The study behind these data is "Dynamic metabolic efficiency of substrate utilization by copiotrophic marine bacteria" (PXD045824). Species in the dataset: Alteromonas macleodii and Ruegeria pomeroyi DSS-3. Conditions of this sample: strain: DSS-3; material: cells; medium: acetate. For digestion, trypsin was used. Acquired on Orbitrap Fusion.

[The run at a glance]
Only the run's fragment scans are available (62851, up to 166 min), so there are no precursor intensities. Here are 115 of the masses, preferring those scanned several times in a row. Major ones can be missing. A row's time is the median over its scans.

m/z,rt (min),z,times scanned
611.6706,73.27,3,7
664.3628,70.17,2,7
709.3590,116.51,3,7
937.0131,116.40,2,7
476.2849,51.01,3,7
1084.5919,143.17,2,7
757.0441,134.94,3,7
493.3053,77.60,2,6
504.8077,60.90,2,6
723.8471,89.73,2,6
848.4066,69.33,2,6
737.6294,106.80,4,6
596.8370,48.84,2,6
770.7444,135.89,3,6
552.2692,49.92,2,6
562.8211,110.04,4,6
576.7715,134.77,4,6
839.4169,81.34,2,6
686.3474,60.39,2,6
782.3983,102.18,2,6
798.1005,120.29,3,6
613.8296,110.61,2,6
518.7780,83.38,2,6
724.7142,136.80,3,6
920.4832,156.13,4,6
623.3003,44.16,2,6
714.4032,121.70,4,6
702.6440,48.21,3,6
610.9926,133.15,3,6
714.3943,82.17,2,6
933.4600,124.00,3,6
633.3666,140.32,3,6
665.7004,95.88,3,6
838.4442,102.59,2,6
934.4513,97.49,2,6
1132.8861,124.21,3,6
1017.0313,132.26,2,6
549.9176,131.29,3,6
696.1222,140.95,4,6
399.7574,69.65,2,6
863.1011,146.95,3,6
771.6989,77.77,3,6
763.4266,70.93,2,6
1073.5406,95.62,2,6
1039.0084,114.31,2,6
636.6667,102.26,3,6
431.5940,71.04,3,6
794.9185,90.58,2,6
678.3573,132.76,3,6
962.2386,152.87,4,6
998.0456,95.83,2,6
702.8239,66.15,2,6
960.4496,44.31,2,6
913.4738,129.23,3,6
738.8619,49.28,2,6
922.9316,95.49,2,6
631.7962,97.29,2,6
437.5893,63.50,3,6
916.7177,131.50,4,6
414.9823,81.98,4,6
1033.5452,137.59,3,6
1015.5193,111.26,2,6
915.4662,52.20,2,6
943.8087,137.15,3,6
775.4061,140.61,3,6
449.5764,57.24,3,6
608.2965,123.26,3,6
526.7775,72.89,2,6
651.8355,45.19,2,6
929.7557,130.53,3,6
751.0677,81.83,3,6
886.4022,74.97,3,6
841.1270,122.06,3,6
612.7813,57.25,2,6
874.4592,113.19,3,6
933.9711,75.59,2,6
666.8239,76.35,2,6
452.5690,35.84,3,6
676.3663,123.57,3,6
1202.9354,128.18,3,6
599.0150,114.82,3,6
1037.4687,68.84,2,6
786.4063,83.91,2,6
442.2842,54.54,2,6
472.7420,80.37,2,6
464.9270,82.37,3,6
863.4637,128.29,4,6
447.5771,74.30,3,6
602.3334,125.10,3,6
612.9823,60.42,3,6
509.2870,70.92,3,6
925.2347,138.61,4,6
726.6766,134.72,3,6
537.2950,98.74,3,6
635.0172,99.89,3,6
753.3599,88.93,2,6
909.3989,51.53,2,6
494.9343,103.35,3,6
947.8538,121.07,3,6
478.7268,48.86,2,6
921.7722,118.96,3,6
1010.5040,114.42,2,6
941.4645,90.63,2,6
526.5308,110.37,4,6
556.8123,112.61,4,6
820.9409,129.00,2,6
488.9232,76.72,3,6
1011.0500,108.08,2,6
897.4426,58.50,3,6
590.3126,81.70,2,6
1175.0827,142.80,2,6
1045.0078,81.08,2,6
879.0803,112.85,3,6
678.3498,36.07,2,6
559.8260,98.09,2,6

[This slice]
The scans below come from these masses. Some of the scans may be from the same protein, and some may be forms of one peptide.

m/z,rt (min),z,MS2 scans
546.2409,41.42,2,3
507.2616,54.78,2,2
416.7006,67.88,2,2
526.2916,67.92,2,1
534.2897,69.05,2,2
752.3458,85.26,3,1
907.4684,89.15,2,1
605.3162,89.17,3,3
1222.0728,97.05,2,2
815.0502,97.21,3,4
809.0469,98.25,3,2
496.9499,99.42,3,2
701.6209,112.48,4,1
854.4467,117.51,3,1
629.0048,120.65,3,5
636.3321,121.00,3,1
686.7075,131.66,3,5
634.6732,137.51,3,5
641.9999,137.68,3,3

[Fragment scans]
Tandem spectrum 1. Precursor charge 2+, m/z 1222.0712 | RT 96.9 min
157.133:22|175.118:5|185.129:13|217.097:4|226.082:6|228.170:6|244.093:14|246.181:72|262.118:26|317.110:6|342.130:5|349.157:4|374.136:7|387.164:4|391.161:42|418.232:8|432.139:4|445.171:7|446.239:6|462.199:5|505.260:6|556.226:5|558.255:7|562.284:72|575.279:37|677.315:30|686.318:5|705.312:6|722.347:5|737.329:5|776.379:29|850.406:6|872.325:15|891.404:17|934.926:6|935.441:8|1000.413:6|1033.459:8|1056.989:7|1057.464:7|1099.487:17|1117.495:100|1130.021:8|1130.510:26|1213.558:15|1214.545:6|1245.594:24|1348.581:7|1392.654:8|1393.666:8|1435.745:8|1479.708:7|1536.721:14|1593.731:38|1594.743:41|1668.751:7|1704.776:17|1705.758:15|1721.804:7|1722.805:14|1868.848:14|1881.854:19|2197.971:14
Ranked matches:
1. AIFNEFQGGSFKPEDVDGSGDVK (99%)
From: 2-oxoglutarate dehydrogenase E1 component (sucA, Q5LXC7)
Peak annotations:
a2	157.133
b2	185.129
internal NE-H2O	226.082
y2-H2O	228.170
internal NE	244.093
y2	246.181
internal FN	262.118
internal DGSG	317.110
internal PED	342.130
internal FNE	391.161
y4	418.232
b4	446.239
internal EFQG	462.199
y5	505.260
internal PEDVD	556.226
b5-NH3	558.255
y6	562.284
b5	575.279
y7	677.315
b6-NH3	705.312
b6	722.347
y8	776.379
b7	850.406
y9	891.404
y18++	934.926
b10-H2O	1033.459
b21++	1099.487
y11	1117.495
y21++	1130.021
precursor-NH3++	1213.558
y12	1245.594
y13	1392.654
y13 isotope	1393.666
y14	1479.708
y15	1536.721
y16	1593.731
y16 isotope	1594.743
y17-NH3	1704.776
y17	1721.804
y17 isotope	1722.805
y18	1868.848
b17	1881.854
b21	2197.971

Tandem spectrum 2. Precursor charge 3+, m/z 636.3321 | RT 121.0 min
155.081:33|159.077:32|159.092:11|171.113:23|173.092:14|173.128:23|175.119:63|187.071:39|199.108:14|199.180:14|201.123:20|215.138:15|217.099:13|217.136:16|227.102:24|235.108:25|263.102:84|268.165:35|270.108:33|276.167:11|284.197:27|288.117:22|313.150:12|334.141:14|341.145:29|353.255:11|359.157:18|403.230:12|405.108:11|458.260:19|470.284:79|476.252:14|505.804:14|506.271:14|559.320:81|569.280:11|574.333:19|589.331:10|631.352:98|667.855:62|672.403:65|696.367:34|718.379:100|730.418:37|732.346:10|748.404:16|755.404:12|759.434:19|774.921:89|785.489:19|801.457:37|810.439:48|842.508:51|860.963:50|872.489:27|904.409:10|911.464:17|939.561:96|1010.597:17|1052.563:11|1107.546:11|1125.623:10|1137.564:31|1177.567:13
Ranked matches:
1. GETAITPETLAAVGNALTR with a sodium ion in place of a proton (+21.982 Da); the site is not settled (90%)
From: 2-oxoglutarate dehydrogenase E1 component (sucA, Q5LXC7)
Peak annotations:
internal TA-H2O	155.081
a2	159.077
internal AV	171.113
internal TA	173.092
y1	175.119
b2	187.071
internal TP	199.108
internal IT	215.138
b3-H2O	270.108
y2	276.167
b3	288.117
b4-H2O	341.145
b4	359.157
y5	574.333
y6	631.352
y13++	667.855
y14++	718.379
y7	730.418
y15++	774.921
y8	801.457
y16++	810.439
y17++	860.963
y9	872.489
b9-H2O	904.409
b12	1177.567

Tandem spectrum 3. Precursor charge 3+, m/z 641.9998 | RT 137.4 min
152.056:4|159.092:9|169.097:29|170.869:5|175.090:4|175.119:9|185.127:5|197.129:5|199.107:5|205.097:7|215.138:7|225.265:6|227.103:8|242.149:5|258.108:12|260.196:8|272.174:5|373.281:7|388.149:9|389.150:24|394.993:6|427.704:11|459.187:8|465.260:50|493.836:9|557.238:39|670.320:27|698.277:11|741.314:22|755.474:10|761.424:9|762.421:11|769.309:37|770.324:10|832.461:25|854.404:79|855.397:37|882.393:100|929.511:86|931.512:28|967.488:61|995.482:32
Ranked matches:
1. FGLDGGEALIPAMEQIIK plus a sodium ion in place of a proton (+21.982 Da), site not determined (90%)
From: 2-oxoglutarate dehydrogenase E1 component (sucA, Q5LXC7)
Peak annotations:
internal PA	169.097
internal AL	185.127
b2	205.097
internal QI	242.149
internal EQ	258.108
y2	260.196
y3	373.281
internal MEQ	389.150
y8++	465.260
internal PAMEQ	557.238
internal PAMEQI	670.320
b7	698.277
a8	741.314
y6	761.424
b8	769.309
y7	832.461
a9	854.404
b9	882.393
y8	929.511
a10	967.488
b10	995.482

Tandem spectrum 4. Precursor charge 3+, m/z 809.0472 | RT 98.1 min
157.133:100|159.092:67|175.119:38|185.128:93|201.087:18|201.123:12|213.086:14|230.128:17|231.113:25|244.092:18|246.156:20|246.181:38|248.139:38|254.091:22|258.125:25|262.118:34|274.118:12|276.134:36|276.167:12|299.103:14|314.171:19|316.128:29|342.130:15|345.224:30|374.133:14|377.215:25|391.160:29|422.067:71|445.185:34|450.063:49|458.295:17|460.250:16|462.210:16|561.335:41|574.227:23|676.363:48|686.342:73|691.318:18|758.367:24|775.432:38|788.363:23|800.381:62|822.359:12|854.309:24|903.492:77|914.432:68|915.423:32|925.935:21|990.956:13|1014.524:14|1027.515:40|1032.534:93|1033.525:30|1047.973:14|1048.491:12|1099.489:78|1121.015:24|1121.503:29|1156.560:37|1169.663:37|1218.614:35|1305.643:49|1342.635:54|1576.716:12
Ranked matches:
1. AIFNEFQGGSFKPEDVD(-18.01)GSGDVK (15%)
2. AIFNEFQGGSFKPEDVDGSGD(-18.01)VK (15%)
3. none of these (70%)
The site of the modification is ambiguous.
From: 2-oxoglutarate dehydrogenase E1 component (sucA, Q5LXC7), if the peptide is right
Peak annotations (first sequence):
a2	157.133
b2	185.128
y2	246.181
y8	758.367
y16++	788.363
y18++	925.935
y11	1099.489
y21++	1121.015

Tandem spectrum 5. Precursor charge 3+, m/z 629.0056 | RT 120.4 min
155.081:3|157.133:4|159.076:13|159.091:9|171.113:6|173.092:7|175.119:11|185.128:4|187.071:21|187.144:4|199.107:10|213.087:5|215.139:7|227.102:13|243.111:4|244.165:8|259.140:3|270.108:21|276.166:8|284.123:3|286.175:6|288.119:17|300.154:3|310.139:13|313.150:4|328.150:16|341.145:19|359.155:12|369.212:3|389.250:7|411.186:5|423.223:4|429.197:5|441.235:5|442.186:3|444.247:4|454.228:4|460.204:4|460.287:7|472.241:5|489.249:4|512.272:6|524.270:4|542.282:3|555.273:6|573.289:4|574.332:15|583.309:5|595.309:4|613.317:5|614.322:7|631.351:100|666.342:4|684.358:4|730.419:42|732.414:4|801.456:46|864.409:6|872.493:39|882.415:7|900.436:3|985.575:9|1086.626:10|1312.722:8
Compared with scan 2, this peptide measures about 21.98 Da lighter. Shared peaks include that scan's b4, y1, y2, y5, y6, y7, y8 and y9.
Ranked matches:
1. GETAITPETLAAVGNALTR (99%)
From: 2-oxoglutarate dehydrogenase E1 component (sucA, Q5LXC7)
Peak annotations:
internal TA-H2O	155.081
internal AI-CO	157.133
a2	159.076
internal AV	171.113
internal TA	173.092
y1	175.119
internal AI	185.128
b2	187.071
internal IT-CO	187.144
internal TP	199.107
internal IT	215.139
internal PE	227.102
internal GNA	243.111
y2-NH3	259.140
b3-H2O	270.108
y2	276.166
internal TAI	286.175
b3	288.119
internal TPE-H2O	310.139
internal TPE	328.150
b4-H2O	341.145
b4	359.155
y3	389.250
internal TPET	429.197
internal ITPE	441.235
a5	444.247
b5-H2O	454.228
y4	460.287
b5	472.241
internal PETLA	512.272
b6-H2O	555.273
b6	573.289
y5	574.332
internal PETLAA	583.309
y6-NH3	614.322
y6	631.351
y7	730.419
y8	801.456
y9	872.493
b9-H2O	882.415
b9	900.436
y10	985.575
y11	1086.626
y13	1312.722

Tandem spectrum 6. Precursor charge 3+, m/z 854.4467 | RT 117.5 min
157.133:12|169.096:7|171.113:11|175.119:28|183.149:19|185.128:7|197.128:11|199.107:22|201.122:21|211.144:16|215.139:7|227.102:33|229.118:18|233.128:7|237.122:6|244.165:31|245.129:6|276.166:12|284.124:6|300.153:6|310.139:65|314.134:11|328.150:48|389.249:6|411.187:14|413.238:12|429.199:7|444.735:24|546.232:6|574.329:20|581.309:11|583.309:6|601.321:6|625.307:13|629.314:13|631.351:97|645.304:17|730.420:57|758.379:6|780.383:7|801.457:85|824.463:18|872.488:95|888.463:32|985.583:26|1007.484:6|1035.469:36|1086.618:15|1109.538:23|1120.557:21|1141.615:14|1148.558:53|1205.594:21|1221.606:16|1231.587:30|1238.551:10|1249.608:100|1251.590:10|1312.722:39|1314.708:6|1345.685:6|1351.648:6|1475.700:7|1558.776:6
Compared with scan 5, the neutral mass is about 676.32 Da heavier. Recurring here: that scan's y5, y6, y7, y8, y9, y10, y11 and y13. Moved by the same mass: that scan's b4 to 1035.469 (b9 here), b5 to 1148.558 (b10 here), b6 to 1249.608 (b11 here).
Ranked matches:
1. EEYVRGETAITPETLAAVGNALTR (99%)
From: 2-oxoglutarate dehydrogenase E1 component (sucA, Q5LXC7)
Peak annotations:
internal AI-CO	157.133
internal AV	171.113
y1	175.119
internal AI	185.128
internal IT-H2O	197.128
internal TP	199.107
internal IT	215.139
internal PE	227.102
y2	276.166
internal TPE-H2O	310.139
internal TPE	328.150
y3	389.249
internal TPET	429.199
y5	574.329
internal PETLAA	583.309
b11++	625.307
y6	631.351
y7	730.420
y8	801.457
y9	872.488
y10	985.583
a9	1007.484
b9	1035.469
y11	1086.618
a10	1120.557
b10	1148.558
a11	1221.606
b11-H2O	1231.587
b11	1249.608
y13	1312.722
b13	1475.700

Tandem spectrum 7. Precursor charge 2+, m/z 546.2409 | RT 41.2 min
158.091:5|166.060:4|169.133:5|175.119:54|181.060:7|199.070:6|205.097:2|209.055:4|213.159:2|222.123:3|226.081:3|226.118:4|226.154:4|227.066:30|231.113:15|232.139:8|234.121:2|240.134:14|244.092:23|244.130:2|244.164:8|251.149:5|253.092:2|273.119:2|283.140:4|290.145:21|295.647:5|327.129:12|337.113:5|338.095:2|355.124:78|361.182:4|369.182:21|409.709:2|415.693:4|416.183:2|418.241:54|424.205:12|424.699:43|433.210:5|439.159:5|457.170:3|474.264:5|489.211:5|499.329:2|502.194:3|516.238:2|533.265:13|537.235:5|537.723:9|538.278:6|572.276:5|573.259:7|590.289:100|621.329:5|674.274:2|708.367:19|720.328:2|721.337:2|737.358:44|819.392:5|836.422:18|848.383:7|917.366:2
Ranked matches:
1. (-17.03)-QDQFGDKDR (99%)
From: 2-oxoglutarate dehydrogenase E1 component (sucA, Q5LXC7)
Peak annotations:
y1-NH3	158.091
y1	175.119
a2	199.070
internal FG	205.097
b2-H2O	209.055
b2	227.066
internal DQ	244.092
internal DK	244.130
y2-NH3	273.119
y2	290.145
y5++	295.647
a3	327.129
b3-H2O	337.113
b3-NH3	338.095
b3	355.124
y6++	369.182
y3	418.241
y7-H2O++	424.205
y7-NH3++	424.699
y7++	433.210
b4	502.194
y4-NH3	516.238
y4	533.265
precursor-H2O++	537.235
precursor-NH3++	537.723
y5-H2O	572.276
y5-NH3	573.259
y5	590.289
y6-NH3	720.328
y6	737.358
y7-NH3	848.383
b8	917.366

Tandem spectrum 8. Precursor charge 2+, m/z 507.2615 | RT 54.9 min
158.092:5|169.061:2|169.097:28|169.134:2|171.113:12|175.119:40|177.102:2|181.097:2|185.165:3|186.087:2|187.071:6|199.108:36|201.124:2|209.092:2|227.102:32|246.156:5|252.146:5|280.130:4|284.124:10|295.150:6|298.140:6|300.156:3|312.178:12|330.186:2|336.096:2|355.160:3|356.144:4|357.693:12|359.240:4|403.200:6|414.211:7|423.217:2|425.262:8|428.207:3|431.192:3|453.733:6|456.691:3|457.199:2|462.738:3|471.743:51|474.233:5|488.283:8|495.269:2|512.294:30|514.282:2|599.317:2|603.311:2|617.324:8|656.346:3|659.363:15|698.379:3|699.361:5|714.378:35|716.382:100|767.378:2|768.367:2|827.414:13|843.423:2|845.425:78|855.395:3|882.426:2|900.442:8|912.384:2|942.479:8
Ranked matches:
1. APEGFSLHR (99%)
From: 2-oxoglutarate dehydrogenase E1 component (sucA, Q5LXC7)
Peak annotations:
y1-NH3	158.092
internal EG-H2O	169.061
b2	169.097
y1	175.119
internal EG	187.071
internal PE-CO	199.108
internal SL	201.124
internal PE-H2O	209.092
internal PE	227.102
b3-H2O	280.130
internal PEG	284.124
y2-NH3	295.150
b3	298.140
y2	312.178
y5++	330.186
b4	355.160
y7-H2O++	414.211
y7++	423.217
y3	425.262
internal PEGF	431.192
y8-H2O++	462.738
y8++	471.743
y4-NH3	495.269
y4	512.294
y5	659.363
y6-H2O	698.379
y6-NH3	699.361
y6	716.382
y7-H2O	827.414
y7	845.425
y8	942.479

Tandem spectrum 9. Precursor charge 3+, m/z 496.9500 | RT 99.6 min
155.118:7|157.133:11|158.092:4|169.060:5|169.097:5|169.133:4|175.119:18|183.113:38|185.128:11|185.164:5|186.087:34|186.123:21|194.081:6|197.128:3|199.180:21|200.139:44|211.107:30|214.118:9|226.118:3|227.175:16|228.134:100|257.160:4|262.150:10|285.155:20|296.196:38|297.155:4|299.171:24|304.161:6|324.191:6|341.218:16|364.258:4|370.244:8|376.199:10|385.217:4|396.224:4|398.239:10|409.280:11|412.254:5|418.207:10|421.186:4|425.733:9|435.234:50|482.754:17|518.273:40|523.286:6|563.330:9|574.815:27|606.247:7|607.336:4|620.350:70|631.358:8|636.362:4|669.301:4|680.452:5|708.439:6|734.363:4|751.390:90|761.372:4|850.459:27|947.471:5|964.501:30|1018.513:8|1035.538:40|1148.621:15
Ranked matches:
1. LNILANVMGKPYR (99%)
From: 2-oxoglutarate dehydrogenase E1 component (sucA, Q5LXC7)
Peak annotations:
internal LA-CO	157.133
y1-NH3	158.092
y1	175.119
internal LA	185.128
internal AN	186.087
internal GK	186.123
internal IL-CO	199.180
a2	200.139
b2-NH3	211.107
internal NV	214.118
internal IL	227.175
b2	228.134
internal ANV	285.155
internal LAN	299.171
b3-NH3	324.191
b3	341.218
y6++	376.199
internal LANV	398.239
internal NILA	412.254
y3-NH3	418.207
y7++	425.733
y3	435.234
y8++	482.754
y9++	518.273
y4	563.330
y10++	574.815
y5	620.350
y11++	631.358
y6-NH3	734.363
y6	751.390
y7	850.459
y8-NH3	947.471
y8	964.501
y9-NH3	1018.513
y9	1035.538
y10	1148.621

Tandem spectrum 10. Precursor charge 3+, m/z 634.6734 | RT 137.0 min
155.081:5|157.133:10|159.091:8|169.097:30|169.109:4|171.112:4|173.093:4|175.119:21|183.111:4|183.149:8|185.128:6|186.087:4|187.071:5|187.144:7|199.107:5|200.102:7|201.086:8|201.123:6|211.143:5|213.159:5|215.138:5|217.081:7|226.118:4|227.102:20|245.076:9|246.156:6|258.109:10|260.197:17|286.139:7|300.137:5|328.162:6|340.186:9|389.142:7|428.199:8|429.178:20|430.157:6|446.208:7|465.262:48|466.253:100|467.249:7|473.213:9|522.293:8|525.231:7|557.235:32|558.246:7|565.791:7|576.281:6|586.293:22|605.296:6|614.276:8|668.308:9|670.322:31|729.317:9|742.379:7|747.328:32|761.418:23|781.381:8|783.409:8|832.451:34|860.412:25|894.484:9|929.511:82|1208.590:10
Compared with scan 3, the neutral mass is about 21.98 Da lighter. Recurring here: that scan's y2, y6, y7, y8 and y8++. Shifted by that mass: that scan's b8 to 747.328, b9 to 860.412.
Ranked matches:
1. FGLDGGEALIPAMEQIIK (90%)
From: 2-oxoglutarate dehydrogenase E1 component (sucA, Q5LXC7)
Peak annotations:
y3++	187.144
internal GEA	258.109
y2	260.197
internal GLD	286.139
internal PAM	300.137
internal PAME	429.178
y8++	465.262
internal PAMEQ	557.235
internal PAMEQI	670.322
b8-H2O	729.317
b8	747.328
y6	761.418
y7	832.451
b9	860.412
y8	929.511

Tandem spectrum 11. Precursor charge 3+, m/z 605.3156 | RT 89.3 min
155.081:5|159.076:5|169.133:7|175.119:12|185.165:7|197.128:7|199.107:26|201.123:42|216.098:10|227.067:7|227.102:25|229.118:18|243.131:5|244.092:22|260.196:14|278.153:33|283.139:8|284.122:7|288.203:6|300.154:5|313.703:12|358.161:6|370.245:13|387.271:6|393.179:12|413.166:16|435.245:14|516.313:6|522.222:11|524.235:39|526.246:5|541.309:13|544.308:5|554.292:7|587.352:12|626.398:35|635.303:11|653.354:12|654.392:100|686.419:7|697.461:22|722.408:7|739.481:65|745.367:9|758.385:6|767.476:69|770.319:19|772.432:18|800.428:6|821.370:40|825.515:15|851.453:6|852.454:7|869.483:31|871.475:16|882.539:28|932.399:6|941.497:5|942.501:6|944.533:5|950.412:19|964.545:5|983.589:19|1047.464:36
Ranked matches:
1. LVRDGLIPEGEIEDMK (99%)
From: 2-oxoglutarate dehydrogenase E1 component (sucA, Q5LXC7)
Peak annotations:
a2	185.165
y2	278.153
internal PEG	284.122
internal GEI	300.154
internal IED	358.161
y3	393.179
internal PEGE	413.166
y4	522.222
y9++	524.235
internal PEGEI	526.246
b5	541.309
a6	626.398
y5	635.303
b6	654.392
a7	739.481
b7	767.476
y7	821.370
y8-H2O	932.399
y8	950.412
y9	1047.464

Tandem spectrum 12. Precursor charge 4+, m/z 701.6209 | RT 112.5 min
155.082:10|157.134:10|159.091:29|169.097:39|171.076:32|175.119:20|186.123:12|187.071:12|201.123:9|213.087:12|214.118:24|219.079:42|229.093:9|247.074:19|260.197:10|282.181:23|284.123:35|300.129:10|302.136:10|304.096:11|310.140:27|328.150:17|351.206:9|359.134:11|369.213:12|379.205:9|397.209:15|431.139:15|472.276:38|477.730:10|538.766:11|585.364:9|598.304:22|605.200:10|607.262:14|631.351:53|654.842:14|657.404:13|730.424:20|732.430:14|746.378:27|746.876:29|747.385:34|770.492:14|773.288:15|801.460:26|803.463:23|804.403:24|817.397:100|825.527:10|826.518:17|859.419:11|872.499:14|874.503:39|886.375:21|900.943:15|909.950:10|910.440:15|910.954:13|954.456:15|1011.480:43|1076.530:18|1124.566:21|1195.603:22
Compared with scan 6, this peptide measures about 242.14 Da heavier. Shared peaks include scan 6's y1, y6, y7, y8 and y9. Moved by the same mass, divided by the ion's charge: scan 6's b11++ to 746.378 (b13++ here).
Ranked matches:
1. NKEEYVRGETAITPETLAAVGNALTR (90%)
From: 2-oxoglutarate dehydrogenase E1 component (sucA, Q5LXC7)
Peak annotations:
y1	175.119
y3-H2O++	186.123
y6	631.351
y7	730.424
b13++	746.378
b13++ isotope	746.876
y8	801.460
b15++	859.419
y9	872.499
b16-H2O++	900.943
b16++	909.950
Apparently also in the isolation window: DMGWDPAIVNVNGGAIAIGHPIGASGC(+57.02)R, charge 4, m/z 702.09; its peaks: b2 247.074, b3 304.096, b5 605.200, y6 607.262, y8 817.397, b8 886.375, y9 954.456, y10 1011.480, y11 1124.566, y12 1195.603

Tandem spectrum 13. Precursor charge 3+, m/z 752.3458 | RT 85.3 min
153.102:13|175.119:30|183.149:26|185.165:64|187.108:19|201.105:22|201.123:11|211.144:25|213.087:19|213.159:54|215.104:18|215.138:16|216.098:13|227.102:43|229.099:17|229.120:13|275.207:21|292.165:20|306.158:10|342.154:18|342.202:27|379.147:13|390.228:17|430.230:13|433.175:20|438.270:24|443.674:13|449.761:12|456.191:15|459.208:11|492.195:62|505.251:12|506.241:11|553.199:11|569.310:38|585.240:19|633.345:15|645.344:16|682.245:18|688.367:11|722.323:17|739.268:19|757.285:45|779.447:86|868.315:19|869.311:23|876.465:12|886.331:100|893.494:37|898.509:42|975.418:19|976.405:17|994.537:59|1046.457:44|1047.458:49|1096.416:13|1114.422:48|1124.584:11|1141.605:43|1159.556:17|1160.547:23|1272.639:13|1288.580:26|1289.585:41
Ranked matches:
1. FGHNEGDEPMFTNPIMYKK (99%)
From: 2-oxoglutarate dehydrogenase E1 component (sucA, Q5LXC7)
Peak annotations:
internal PI-CO	183.149
internal PM-CO	201.105
internal PI	211.144
internal TN	216.098
internal EP	227.102
internal PM	229.099
y2	275.207
internal YK	292.165
b3	342.154
b7++	379.147
y6++	390.228
y3	438.270
b8++	443.674
b9++	492.195
y4	569.310
b5	585.240
internal PIMYK	633.345
b7	757.285
y6	779.447
b8-H2O	868.315
b8-NH3	869.311
y7-NH3	876.465
b8	886.331
y7	893.494
y8	994.537
b18-NH3++	1046.457
b10-H2O	1096.416
b10	1114.422
y9-NH3	1124.584
y9	1141.605
y10	1272.639

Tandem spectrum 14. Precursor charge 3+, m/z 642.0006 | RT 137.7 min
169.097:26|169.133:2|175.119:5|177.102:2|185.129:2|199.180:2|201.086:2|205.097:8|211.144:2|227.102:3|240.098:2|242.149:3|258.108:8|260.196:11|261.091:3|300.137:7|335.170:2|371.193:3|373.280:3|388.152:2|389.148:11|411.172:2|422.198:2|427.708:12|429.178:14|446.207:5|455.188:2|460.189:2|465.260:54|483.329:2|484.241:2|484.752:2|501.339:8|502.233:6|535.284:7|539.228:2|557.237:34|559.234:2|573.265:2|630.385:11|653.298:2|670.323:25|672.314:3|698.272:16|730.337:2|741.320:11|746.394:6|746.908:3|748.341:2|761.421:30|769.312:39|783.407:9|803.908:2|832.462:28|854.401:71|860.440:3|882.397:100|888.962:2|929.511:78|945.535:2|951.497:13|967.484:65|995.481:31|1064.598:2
Same precursor as scan 3 and at about the same time. A modification may sit on another residue here, which would move the fragments between the two sites. Recurring here: that scan's b9, b10, y2, y3, y6, y7, y8 and y8++.
Ranked matches:
1. FGLDGGEALIPAMEQIIK and a sodium ion in place of a proton (+21.982 Da), position not fixed by the fragments (90%)
From: 2-oxoglutarate dehydrogenase E1 component (sucA, Q5LXC7)
Peak annotations:
internal PA	169.097
a2	177.102
internal AL	185.129
b2	205.097
internal IP	211.144
internal EQ-H2O	240.098
internal QI	242.149
internal EQ	258.108
y2	260.196
internal ME	261.091
internal PAM	300.137
internal EQI	371.193
y3	373.280
internal MEQ	389.148
internal PAME	429.178
y8++	465.260
y4-H2O	483.329
y4	501.339
internal MEQI	502.233
internal PAMEQ	557.237
y5	630.385
internal PAMEQI	670.323
b7	698.272
a8	741.320
y14++	746.394
y6	761.421
b8	769.312
y15++	803.908
y7	832.462
a9	854.401
b9	882.397
y17++	888.962
y8	929.511
a10	967.484
b10	995.481

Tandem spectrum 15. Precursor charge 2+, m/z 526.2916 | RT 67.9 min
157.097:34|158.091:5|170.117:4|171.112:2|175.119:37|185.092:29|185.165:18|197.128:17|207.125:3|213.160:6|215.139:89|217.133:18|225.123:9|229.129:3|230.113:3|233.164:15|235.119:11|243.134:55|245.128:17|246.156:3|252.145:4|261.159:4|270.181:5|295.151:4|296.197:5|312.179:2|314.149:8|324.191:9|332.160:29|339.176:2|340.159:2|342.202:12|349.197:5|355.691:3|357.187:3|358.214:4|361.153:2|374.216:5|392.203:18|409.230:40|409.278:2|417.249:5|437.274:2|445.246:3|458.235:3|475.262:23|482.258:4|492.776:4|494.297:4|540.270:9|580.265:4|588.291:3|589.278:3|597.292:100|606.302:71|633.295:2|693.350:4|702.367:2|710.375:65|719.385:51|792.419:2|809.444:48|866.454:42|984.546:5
Ranked matches:
1. EIVIGMPHR (99%)
From: 2-oxoglutarate dehydrogenase E1 component (sucA, Q5LXC7)
Peak annotations:
y1-NH3	158.091
internal IG	171.112
y1	175.119
internal IV-CO	185.165
internal PH-CO	207.125
internal IV	213.160
a2	215.139
b2-H2O	225.123
internal PH	235.119
b2	243.134
internal VIG	270.181
y2-NH3	295.151
y2	312.179
b3-H2O	324.191
b3	342.202
y6++	355.691
y3-NH3	392.203
y3	409.230
b4-H2O	437.274
b5-H2O	494.297
y4	540.270
y5-NH3	580.265
y5	597.292
y6-NH3	693.350
y6	710.375
y7-NH3	792.419
y7	809.444
Apparently also in the isolation window: SPFIMTQAR, charge 2, m/z 525.77; its peaks: b2 185.092, y2 246.156, b3 332.160, y3 374.216, b4 445.246, y4 475.262, y5 606.302, y6 719.385, y7 866.454

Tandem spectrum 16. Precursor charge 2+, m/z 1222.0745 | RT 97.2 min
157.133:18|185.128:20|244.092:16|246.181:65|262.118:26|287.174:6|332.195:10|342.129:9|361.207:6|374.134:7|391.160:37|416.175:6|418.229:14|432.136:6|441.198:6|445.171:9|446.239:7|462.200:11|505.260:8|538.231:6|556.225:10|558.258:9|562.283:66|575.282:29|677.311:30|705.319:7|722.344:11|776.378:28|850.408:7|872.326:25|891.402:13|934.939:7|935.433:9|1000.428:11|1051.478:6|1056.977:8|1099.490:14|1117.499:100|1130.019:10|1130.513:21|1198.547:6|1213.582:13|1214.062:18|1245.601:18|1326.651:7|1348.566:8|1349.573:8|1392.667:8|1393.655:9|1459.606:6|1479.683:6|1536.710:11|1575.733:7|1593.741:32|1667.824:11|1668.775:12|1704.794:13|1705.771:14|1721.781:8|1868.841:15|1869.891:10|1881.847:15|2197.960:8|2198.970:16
The same precursor as scan 1 and at about the same time. The peaks in common include scan 1's y13, y14, y15, y16, y17, y18, y18++ and y21++.
Ranked matches:
1. AIFNEFQGGSFKPEDVDGSGDVK (99%)
From: 2-oxoglutarate dehydrogenase E1 component (sucA, Q5LXC7)
Peak annotations:
a2	157.133
b2	185.128
internal NE	244.092
y2	246.181
internal FN	262.118
b3	332.195
internal PED	342.129
y3	361.207
internal FNE	391.160
y4	418.229
internal PEDV	441.198
b4	446.239
internal EFQG	462.200
y5	505.260
internal FNEF	538.231
internal PEDVD	556.225
b5-NH3	558.258
y6	562.283
b5	575.282
y7	677.311
b6-NH3	705.319
b6	722.344
y8	776.378
b7	850.408
y9	891.402
y18++	934.939
y18++ isotope	935.433
b10	1051.478
b21++	1099.490
y11	1117.499
y21++	1130.019
y21++ isotope	1130.513
b11	1198.547
y12	1245.601
b12	1326.651
y13	1392.667
y14	1479.683
y15	1536.710
y16-H2O	1575.733
y16	1593.741
y17-NH3	1704.794
y17	1721.781
y18	1868.841
b17	1881.847
b21	2197.960
b21 isotope	2198.970

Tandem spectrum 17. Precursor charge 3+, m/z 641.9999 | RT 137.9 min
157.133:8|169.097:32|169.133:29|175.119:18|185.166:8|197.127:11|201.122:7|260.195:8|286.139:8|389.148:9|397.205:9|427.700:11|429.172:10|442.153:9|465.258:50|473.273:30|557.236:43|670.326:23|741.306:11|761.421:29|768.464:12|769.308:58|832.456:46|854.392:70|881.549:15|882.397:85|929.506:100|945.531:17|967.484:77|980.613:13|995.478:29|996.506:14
Ranked matches:
1. FGLDGGEALIPAMEQIIK and a sodium ion in place of a proton (+21.982 Da), position not fixed by the fragments (40%)
2. none of these (60%)
From: 2-oxoglutarate dehydrogenase E1 component (sucA, Q5LXC7), if the peptide is right
Peak annotations:
internal PA	169.097
y2	260.195
internal MEQ	389.148
y8++	465.258
internal PAMEQ	557.236
y6	761.421
b8	769.308
y7	832.456
b9	882.397
y8	929.506
a10	967.484
b10	995.478

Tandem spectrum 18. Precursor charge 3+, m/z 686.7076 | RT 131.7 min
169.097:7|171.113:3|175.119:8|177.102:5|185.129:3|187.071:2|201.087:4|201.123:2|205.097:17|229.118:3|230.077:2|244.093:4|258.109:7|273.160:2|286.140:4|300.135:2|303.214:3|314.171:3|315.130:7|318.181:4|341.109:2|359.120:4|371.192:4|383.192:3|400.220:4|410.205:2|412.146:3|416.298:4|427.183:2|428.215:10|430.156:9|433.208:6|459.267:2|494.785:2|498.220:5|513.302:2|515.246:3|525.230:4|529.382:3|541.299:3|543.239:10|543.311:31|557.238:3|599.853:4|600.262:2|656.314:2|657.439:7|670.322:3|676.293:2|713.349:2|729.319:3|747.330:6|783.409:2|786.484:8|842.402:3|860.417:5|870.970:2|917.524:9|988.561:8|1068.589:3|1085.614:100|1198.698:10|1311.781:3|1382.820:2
Relative to scan 10, this peptide measures about 156.10 Da heavier. Shared peaks include that scan's b8 and b9. Moved by the same mass, divided by the ion's charge: scan 10's y2 to 416.298 (y3 here), y6 to 917.524 (y7 here), y7 to 988.561 (y8 here), y8 to 1085.614 (y9 here), y8++ to 543.311 (y9++ here).
Ranked matches:
1. FGLDGGEALIPAMEQIIKR (99%)
From: 2-oxoglutarate dehydrogenase E1 component (sucA, Q5LXC7)
Peak annotations:
internal PA	169.097
internal GL	171.113
y1	175.119
a2	177.102
internal AL	185.129
internal GE	187.071
internal EA	201.087
internal LD-CO	201.123
b2	205.097
internal LD	229.118
internal DGG	230.077
internal GGE	244.093
internal EQ	258.109
internal GLD	286.140
y2	303.214
internal EAL	314.171
internal GGEA	315.130
b3	318.181
internal DGGE	359.120
internal EQI	371.192
y3	416.298
b4	433.208
y7++	459.267
y8++	494.785
y4	529.382
y9++	543.311
internal PAMEQ	557.238
y10++	599.853
y5	657.439
internal PAMEQI	670.322
b7	676.293
b8-H2O	729.319
b8	747.330
y6	786.484
b9-H2O	842.402
b9	860.417
y16++	870.970
y7	917.524
y8	988.561
y9-NH3	1068.589
y9	1085.614
y10	1198.698
y11	1311.781
y12	1382.820

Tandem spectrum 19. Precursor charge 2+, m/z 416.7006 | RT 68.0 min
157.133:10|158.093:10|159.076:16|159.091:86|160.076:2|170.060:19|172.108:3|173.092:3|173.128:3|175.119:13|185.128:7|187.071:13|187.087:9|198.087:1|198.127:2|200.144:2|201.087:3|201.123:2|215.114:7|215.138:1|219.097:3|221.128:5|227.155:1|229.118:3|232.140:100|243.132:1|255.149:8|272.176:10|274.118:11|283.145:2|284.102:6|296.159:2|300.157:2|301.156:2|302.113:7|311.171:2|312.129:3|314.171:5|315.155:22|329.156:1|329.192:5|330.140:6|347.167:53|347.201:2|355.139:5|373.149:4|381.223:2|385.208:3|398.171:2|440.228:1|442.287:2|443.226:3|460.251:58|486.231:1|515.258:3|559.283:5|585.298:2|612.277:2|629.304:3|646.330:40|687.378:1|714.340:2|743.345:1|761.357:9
Ranked matches:
1. ADWLDGR (99%)
From: 2-oxoglutarate dehydrogenase E1 component (sucA, Q5LXC7)
Peak annotations:
y1-NH3	158.093
a2	159.076
Imm-W	159.091
y1	175.119
b2	187.071
internal LD-CO	201.123
y2-NH3	215.114
internal LD	229.118
y2	232.140
internal DW-CO	274.118
internal DW	302.113
y5-NH3++	315.155
y3-H2O	329.156
y3-NH3	330.140
y3	347.167
b3-H2O	355.139
b3	373.149
y4-NH3	443.226
y4	460.251
b4	486.231
y5-NH3	629.304
y5	646.330
y6-H2O	743.345
y6	761.357

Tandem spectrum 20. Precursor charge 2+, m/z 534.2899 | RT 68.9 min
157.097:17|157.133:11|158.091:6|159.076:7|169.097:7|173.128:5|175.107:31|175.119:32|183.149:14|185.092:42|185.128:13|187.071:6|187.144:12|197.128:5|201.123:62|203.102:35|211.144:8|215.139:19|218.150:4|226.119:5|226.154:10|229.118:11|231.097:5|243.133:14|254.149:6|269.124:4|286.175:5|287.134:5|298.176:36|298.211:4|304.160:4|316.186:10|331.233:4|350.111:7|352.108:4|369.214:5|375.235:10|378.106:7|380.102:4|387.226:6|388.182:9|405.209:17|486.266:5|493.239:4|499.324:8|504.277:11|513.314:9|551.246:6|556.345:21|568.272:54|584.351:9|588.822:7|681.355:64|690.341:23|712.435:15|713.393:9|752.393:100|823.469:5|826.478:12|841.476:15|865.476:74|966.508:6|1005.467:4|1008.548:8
Ranked matches:
1. TTLALYTER (99%)
From: 2-oxoglutarate dehydrogenase E1 component (sucA, Q5LXC7)
Peak annotations:
internal LA-CO	157.133
y1-NH3	158.091
a2	175.107
y1	175.119
b2-H2O	185.092
internal LA	185.128
internal TL-CO	187.144
internal TL-H2O	197.128
b2	203.102
internal TL	215.139
internal TE	231.097
internal TLA	286.175
y2-NH3	287.134
b3-H2O	298.176
internal LAL	298.211
y2	304.160
b3	316.186
b4-H2O	369.214
b4	387.226
y3-NH3	388.182
y3	405.209
y4-NH3	551.246
y4	568.272
y5	681.355
y6	752.393
y7	865.476

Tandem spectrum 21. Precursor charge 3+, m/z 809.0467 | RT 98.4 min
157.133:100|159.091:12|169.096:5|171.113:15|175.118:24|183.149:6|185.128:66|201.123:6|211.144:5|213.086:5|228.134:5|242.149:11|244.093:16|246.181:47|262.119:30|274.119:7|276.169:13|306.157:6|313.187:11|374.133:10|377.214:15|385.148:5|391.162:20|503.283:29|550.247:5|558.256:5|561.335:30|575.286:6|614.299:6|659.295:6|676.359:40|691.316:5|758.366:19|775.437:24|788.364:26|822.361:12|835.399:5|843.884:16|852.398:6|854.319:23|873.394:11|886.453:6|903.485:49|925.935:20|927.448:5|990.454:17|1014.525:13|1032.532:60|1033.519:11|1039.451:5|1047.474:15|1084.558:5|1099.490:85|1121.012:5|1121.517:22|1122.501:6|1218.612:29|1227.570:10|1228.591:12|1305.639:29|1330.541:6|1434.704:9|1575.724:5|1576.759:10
Ranked matches:
1. AIFNEFQGGSFKPEDVD(-18.01)GSGDVK (40%)
2. AIFNEFQGGSFKPEDVDGSGD(-18.01)VK (40%)
3. AIFNEFQGGSFKPEDVDGS(-18.01)GDVK (5%)
4. none of these (15%)
The site of the modification is ambiguous.
From: 2-oxoglutarate dehydrogenase E1 component (sucA, Q5LXC7)
Peak annotations (first sequence):
a2	157.133
b2	185.128
internal NE	244.093
y2	246.181
internal FN	262.119
internal FK	276.169
internal FNE	391.162
y11++	550.247
b5-NH3	558.256
b5	575.286
y12++	614.299
y7	659.295
y8	758.366
y16++	788.364
y17-NH3++	843.884
y17++	852.398
y9	873.394
y18++	925.935
y19++	990.454
y20++	1047.474
y11	1099.490
y21++	1121.012
y12	1227.570
y16	1575.724

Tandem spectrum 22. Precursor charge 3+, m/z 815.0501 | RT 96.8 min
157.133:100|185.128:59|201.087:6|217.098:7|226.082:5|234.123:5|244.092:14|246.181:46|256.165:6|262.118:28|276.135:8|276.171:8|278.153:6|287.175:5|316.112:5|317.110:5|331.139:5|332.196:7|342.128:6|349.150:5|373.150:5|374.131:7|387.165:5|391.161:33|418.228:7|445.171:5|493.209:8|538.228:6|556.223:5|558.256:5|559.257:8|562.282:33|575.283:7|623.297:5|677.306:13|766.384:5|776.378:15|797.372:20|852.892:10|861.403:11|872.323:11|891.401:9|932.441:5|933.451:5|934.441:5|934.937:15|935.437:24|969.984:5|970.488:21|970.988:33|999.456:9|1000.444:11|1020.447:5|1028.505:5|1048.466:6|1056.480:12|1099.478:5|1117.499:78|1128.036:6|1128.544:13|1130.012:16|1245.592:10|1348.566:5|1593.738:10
The same neutral mass as scan 1, at another charge and at about the same time. The peaks in common include scan 1's y7, y8, y9, y11, y12, y16, y18++ and y21++.
Ranked matches:
1. AIFNEFQGGSFKPEDVDGSGDVK (99%)
From: 2-oxoglutarate dehydrogenase E1 component (sucA, Q5LXC7)
Peak annotations:
a2	157.133
b2	185.128
internal NE-H2O	226.082
internal FN-CO	234.123
internal NE	244.092
y2	246.181
internal FN	262.118
internal FQ	276.135
internal FK	276.171
internal DGSG	317.110
b3	332.196
internal PED	342.128
internal GGSF	349.150
internal FNE-H2O	373.150
internal FNE	391.161
y4	418.228
internal FNEF	538.228
internal PEDVD	556.223
b5-NH3	558.256
y11++	559.257
y6	562.282
b5	575.283
y12++	623.297
y7	677.306
y8	776.378
y16++	797.372
y17-NH3++	852.892
y17++	861.403
y9	891.401
y18++	934.937
y18++ isotope	935.437
y19++	999.456
y10	1020.447
y20++	1056.480
b21++	1099.478
y11	1117.499
y21++	1130.012
y12	1245.592
y16	1593.738

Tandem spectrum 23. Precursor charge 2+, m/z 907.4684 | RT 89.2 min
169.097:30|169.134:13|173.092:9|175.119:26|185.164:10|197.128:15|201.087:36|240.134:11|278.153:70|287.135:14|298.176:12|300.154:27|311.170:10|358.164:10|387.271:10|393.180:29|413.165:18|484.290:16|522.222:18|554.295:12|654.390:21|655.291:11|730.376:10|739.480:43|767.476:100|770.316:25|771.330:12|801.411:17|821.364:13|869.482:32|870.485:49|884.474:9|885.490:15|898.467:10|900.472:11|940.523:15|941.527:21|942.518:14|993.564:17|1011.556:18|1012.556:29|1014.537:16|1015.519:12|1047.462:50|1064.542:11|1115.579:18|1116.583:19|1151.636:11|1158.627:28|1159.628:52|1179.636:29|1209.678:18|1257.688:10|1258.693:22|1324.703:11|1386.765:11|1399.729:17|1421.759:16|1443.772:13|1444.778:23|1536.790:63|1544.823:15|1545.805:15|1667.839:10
The same neutral mass as scan 11, in a different charge state and at about the same time. Recurring here: that scan's b6, b7, y2, y3, y4, y7 and y9.
Ranked matches:
1. LVRDGLIPEGEIEDMK (99%)
From: 2-oxoglutarate dehydrogenase E1 component (sucA, Q5LXC7)
Peak annotations:
a2	185.164
y2	278.153
internal GEI	300.154
y3	393.180
internal PEGE	413.165
b4	484.290
y4	522.222
b6	654.390
internal PEGEIE	655.291
a7	739.480
b7	767.476
y7	821.364
precursor-H2O++	898.467
b9	993.564
y9	1047.462
a11	1151.636
b11	1179.636
b13	1421.759
b14	1536.790
b15	1667.839

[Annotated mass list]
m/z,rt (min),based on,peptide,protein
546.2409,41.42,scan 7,(-17.03)-QDQFGDKDR,sucA
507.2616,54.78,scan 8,APEGFSLHR,sucA
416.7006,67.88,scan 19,ADWLDGR,sucA
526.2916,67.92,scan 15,EIVIGMPHR,sucA
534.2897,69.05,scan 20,TTLALYTER,sucA
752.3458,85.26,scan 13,FGHNEGDEPMFTNPIMYKK,sucA
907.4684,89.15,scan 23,LVRDGLIPEGEIEDMK,sucA
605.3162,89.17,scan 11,LVRDGLIPEGEIEDMK,sucA
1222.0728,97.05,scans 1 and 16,AIFNEFQGGSFKPEDVDGSGDVK,sucA
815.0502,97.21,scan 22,AIFNEFQGGSFKPEDVDGSGDVK,sucA
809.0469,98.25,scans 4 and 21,AIFNEFQGGSFKPEDVD(-18.01)GSGDVK (site uncertain),sucA
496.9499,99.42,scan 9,LNILANVMGKPYR,sucA
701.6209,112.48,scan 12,NKEEYVRGETAITPETLAAVGNALTR,sucA
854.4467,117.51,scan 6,EEYVRGETAITPETLAAVGNALTR,sucA
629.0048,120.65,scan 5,GETAITPETLAAVGNALTR,sucA
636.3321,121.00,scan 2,"GETAITPETLAAVGNALTR and a sodium ion in place of a proton (+21.982 Da), position not fixed by the fragments",sucA
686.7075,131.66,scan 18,FGLDGGEALIPAMEQIIKR,sucA
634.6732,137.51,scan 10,FGLDGGEALIPAMEQIIK,sucA
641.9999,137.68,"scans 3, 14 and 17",FGLDGGEALIPAMEQIIK with a sodium ion in place of a proton (+21.982 Da) (unlocalised),sucA

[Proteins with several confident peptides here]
- Scans 1, 2, 3, 5, 6, 7, 8, 9, 10, 11, 12, 13, 14, 15, 16, 18, 19, 20, 21, 22 and 23: 14 peptides of 2-oxoglutarate dehydrogenase E1 component (sucA, Q5LXC7). These scans cover residues 260-278, 286-294, 297-332, 374-382, 493-511, 517-541, 563-569 and 576-610 of its 985 residues. Scans 4 and 17 may belong here too.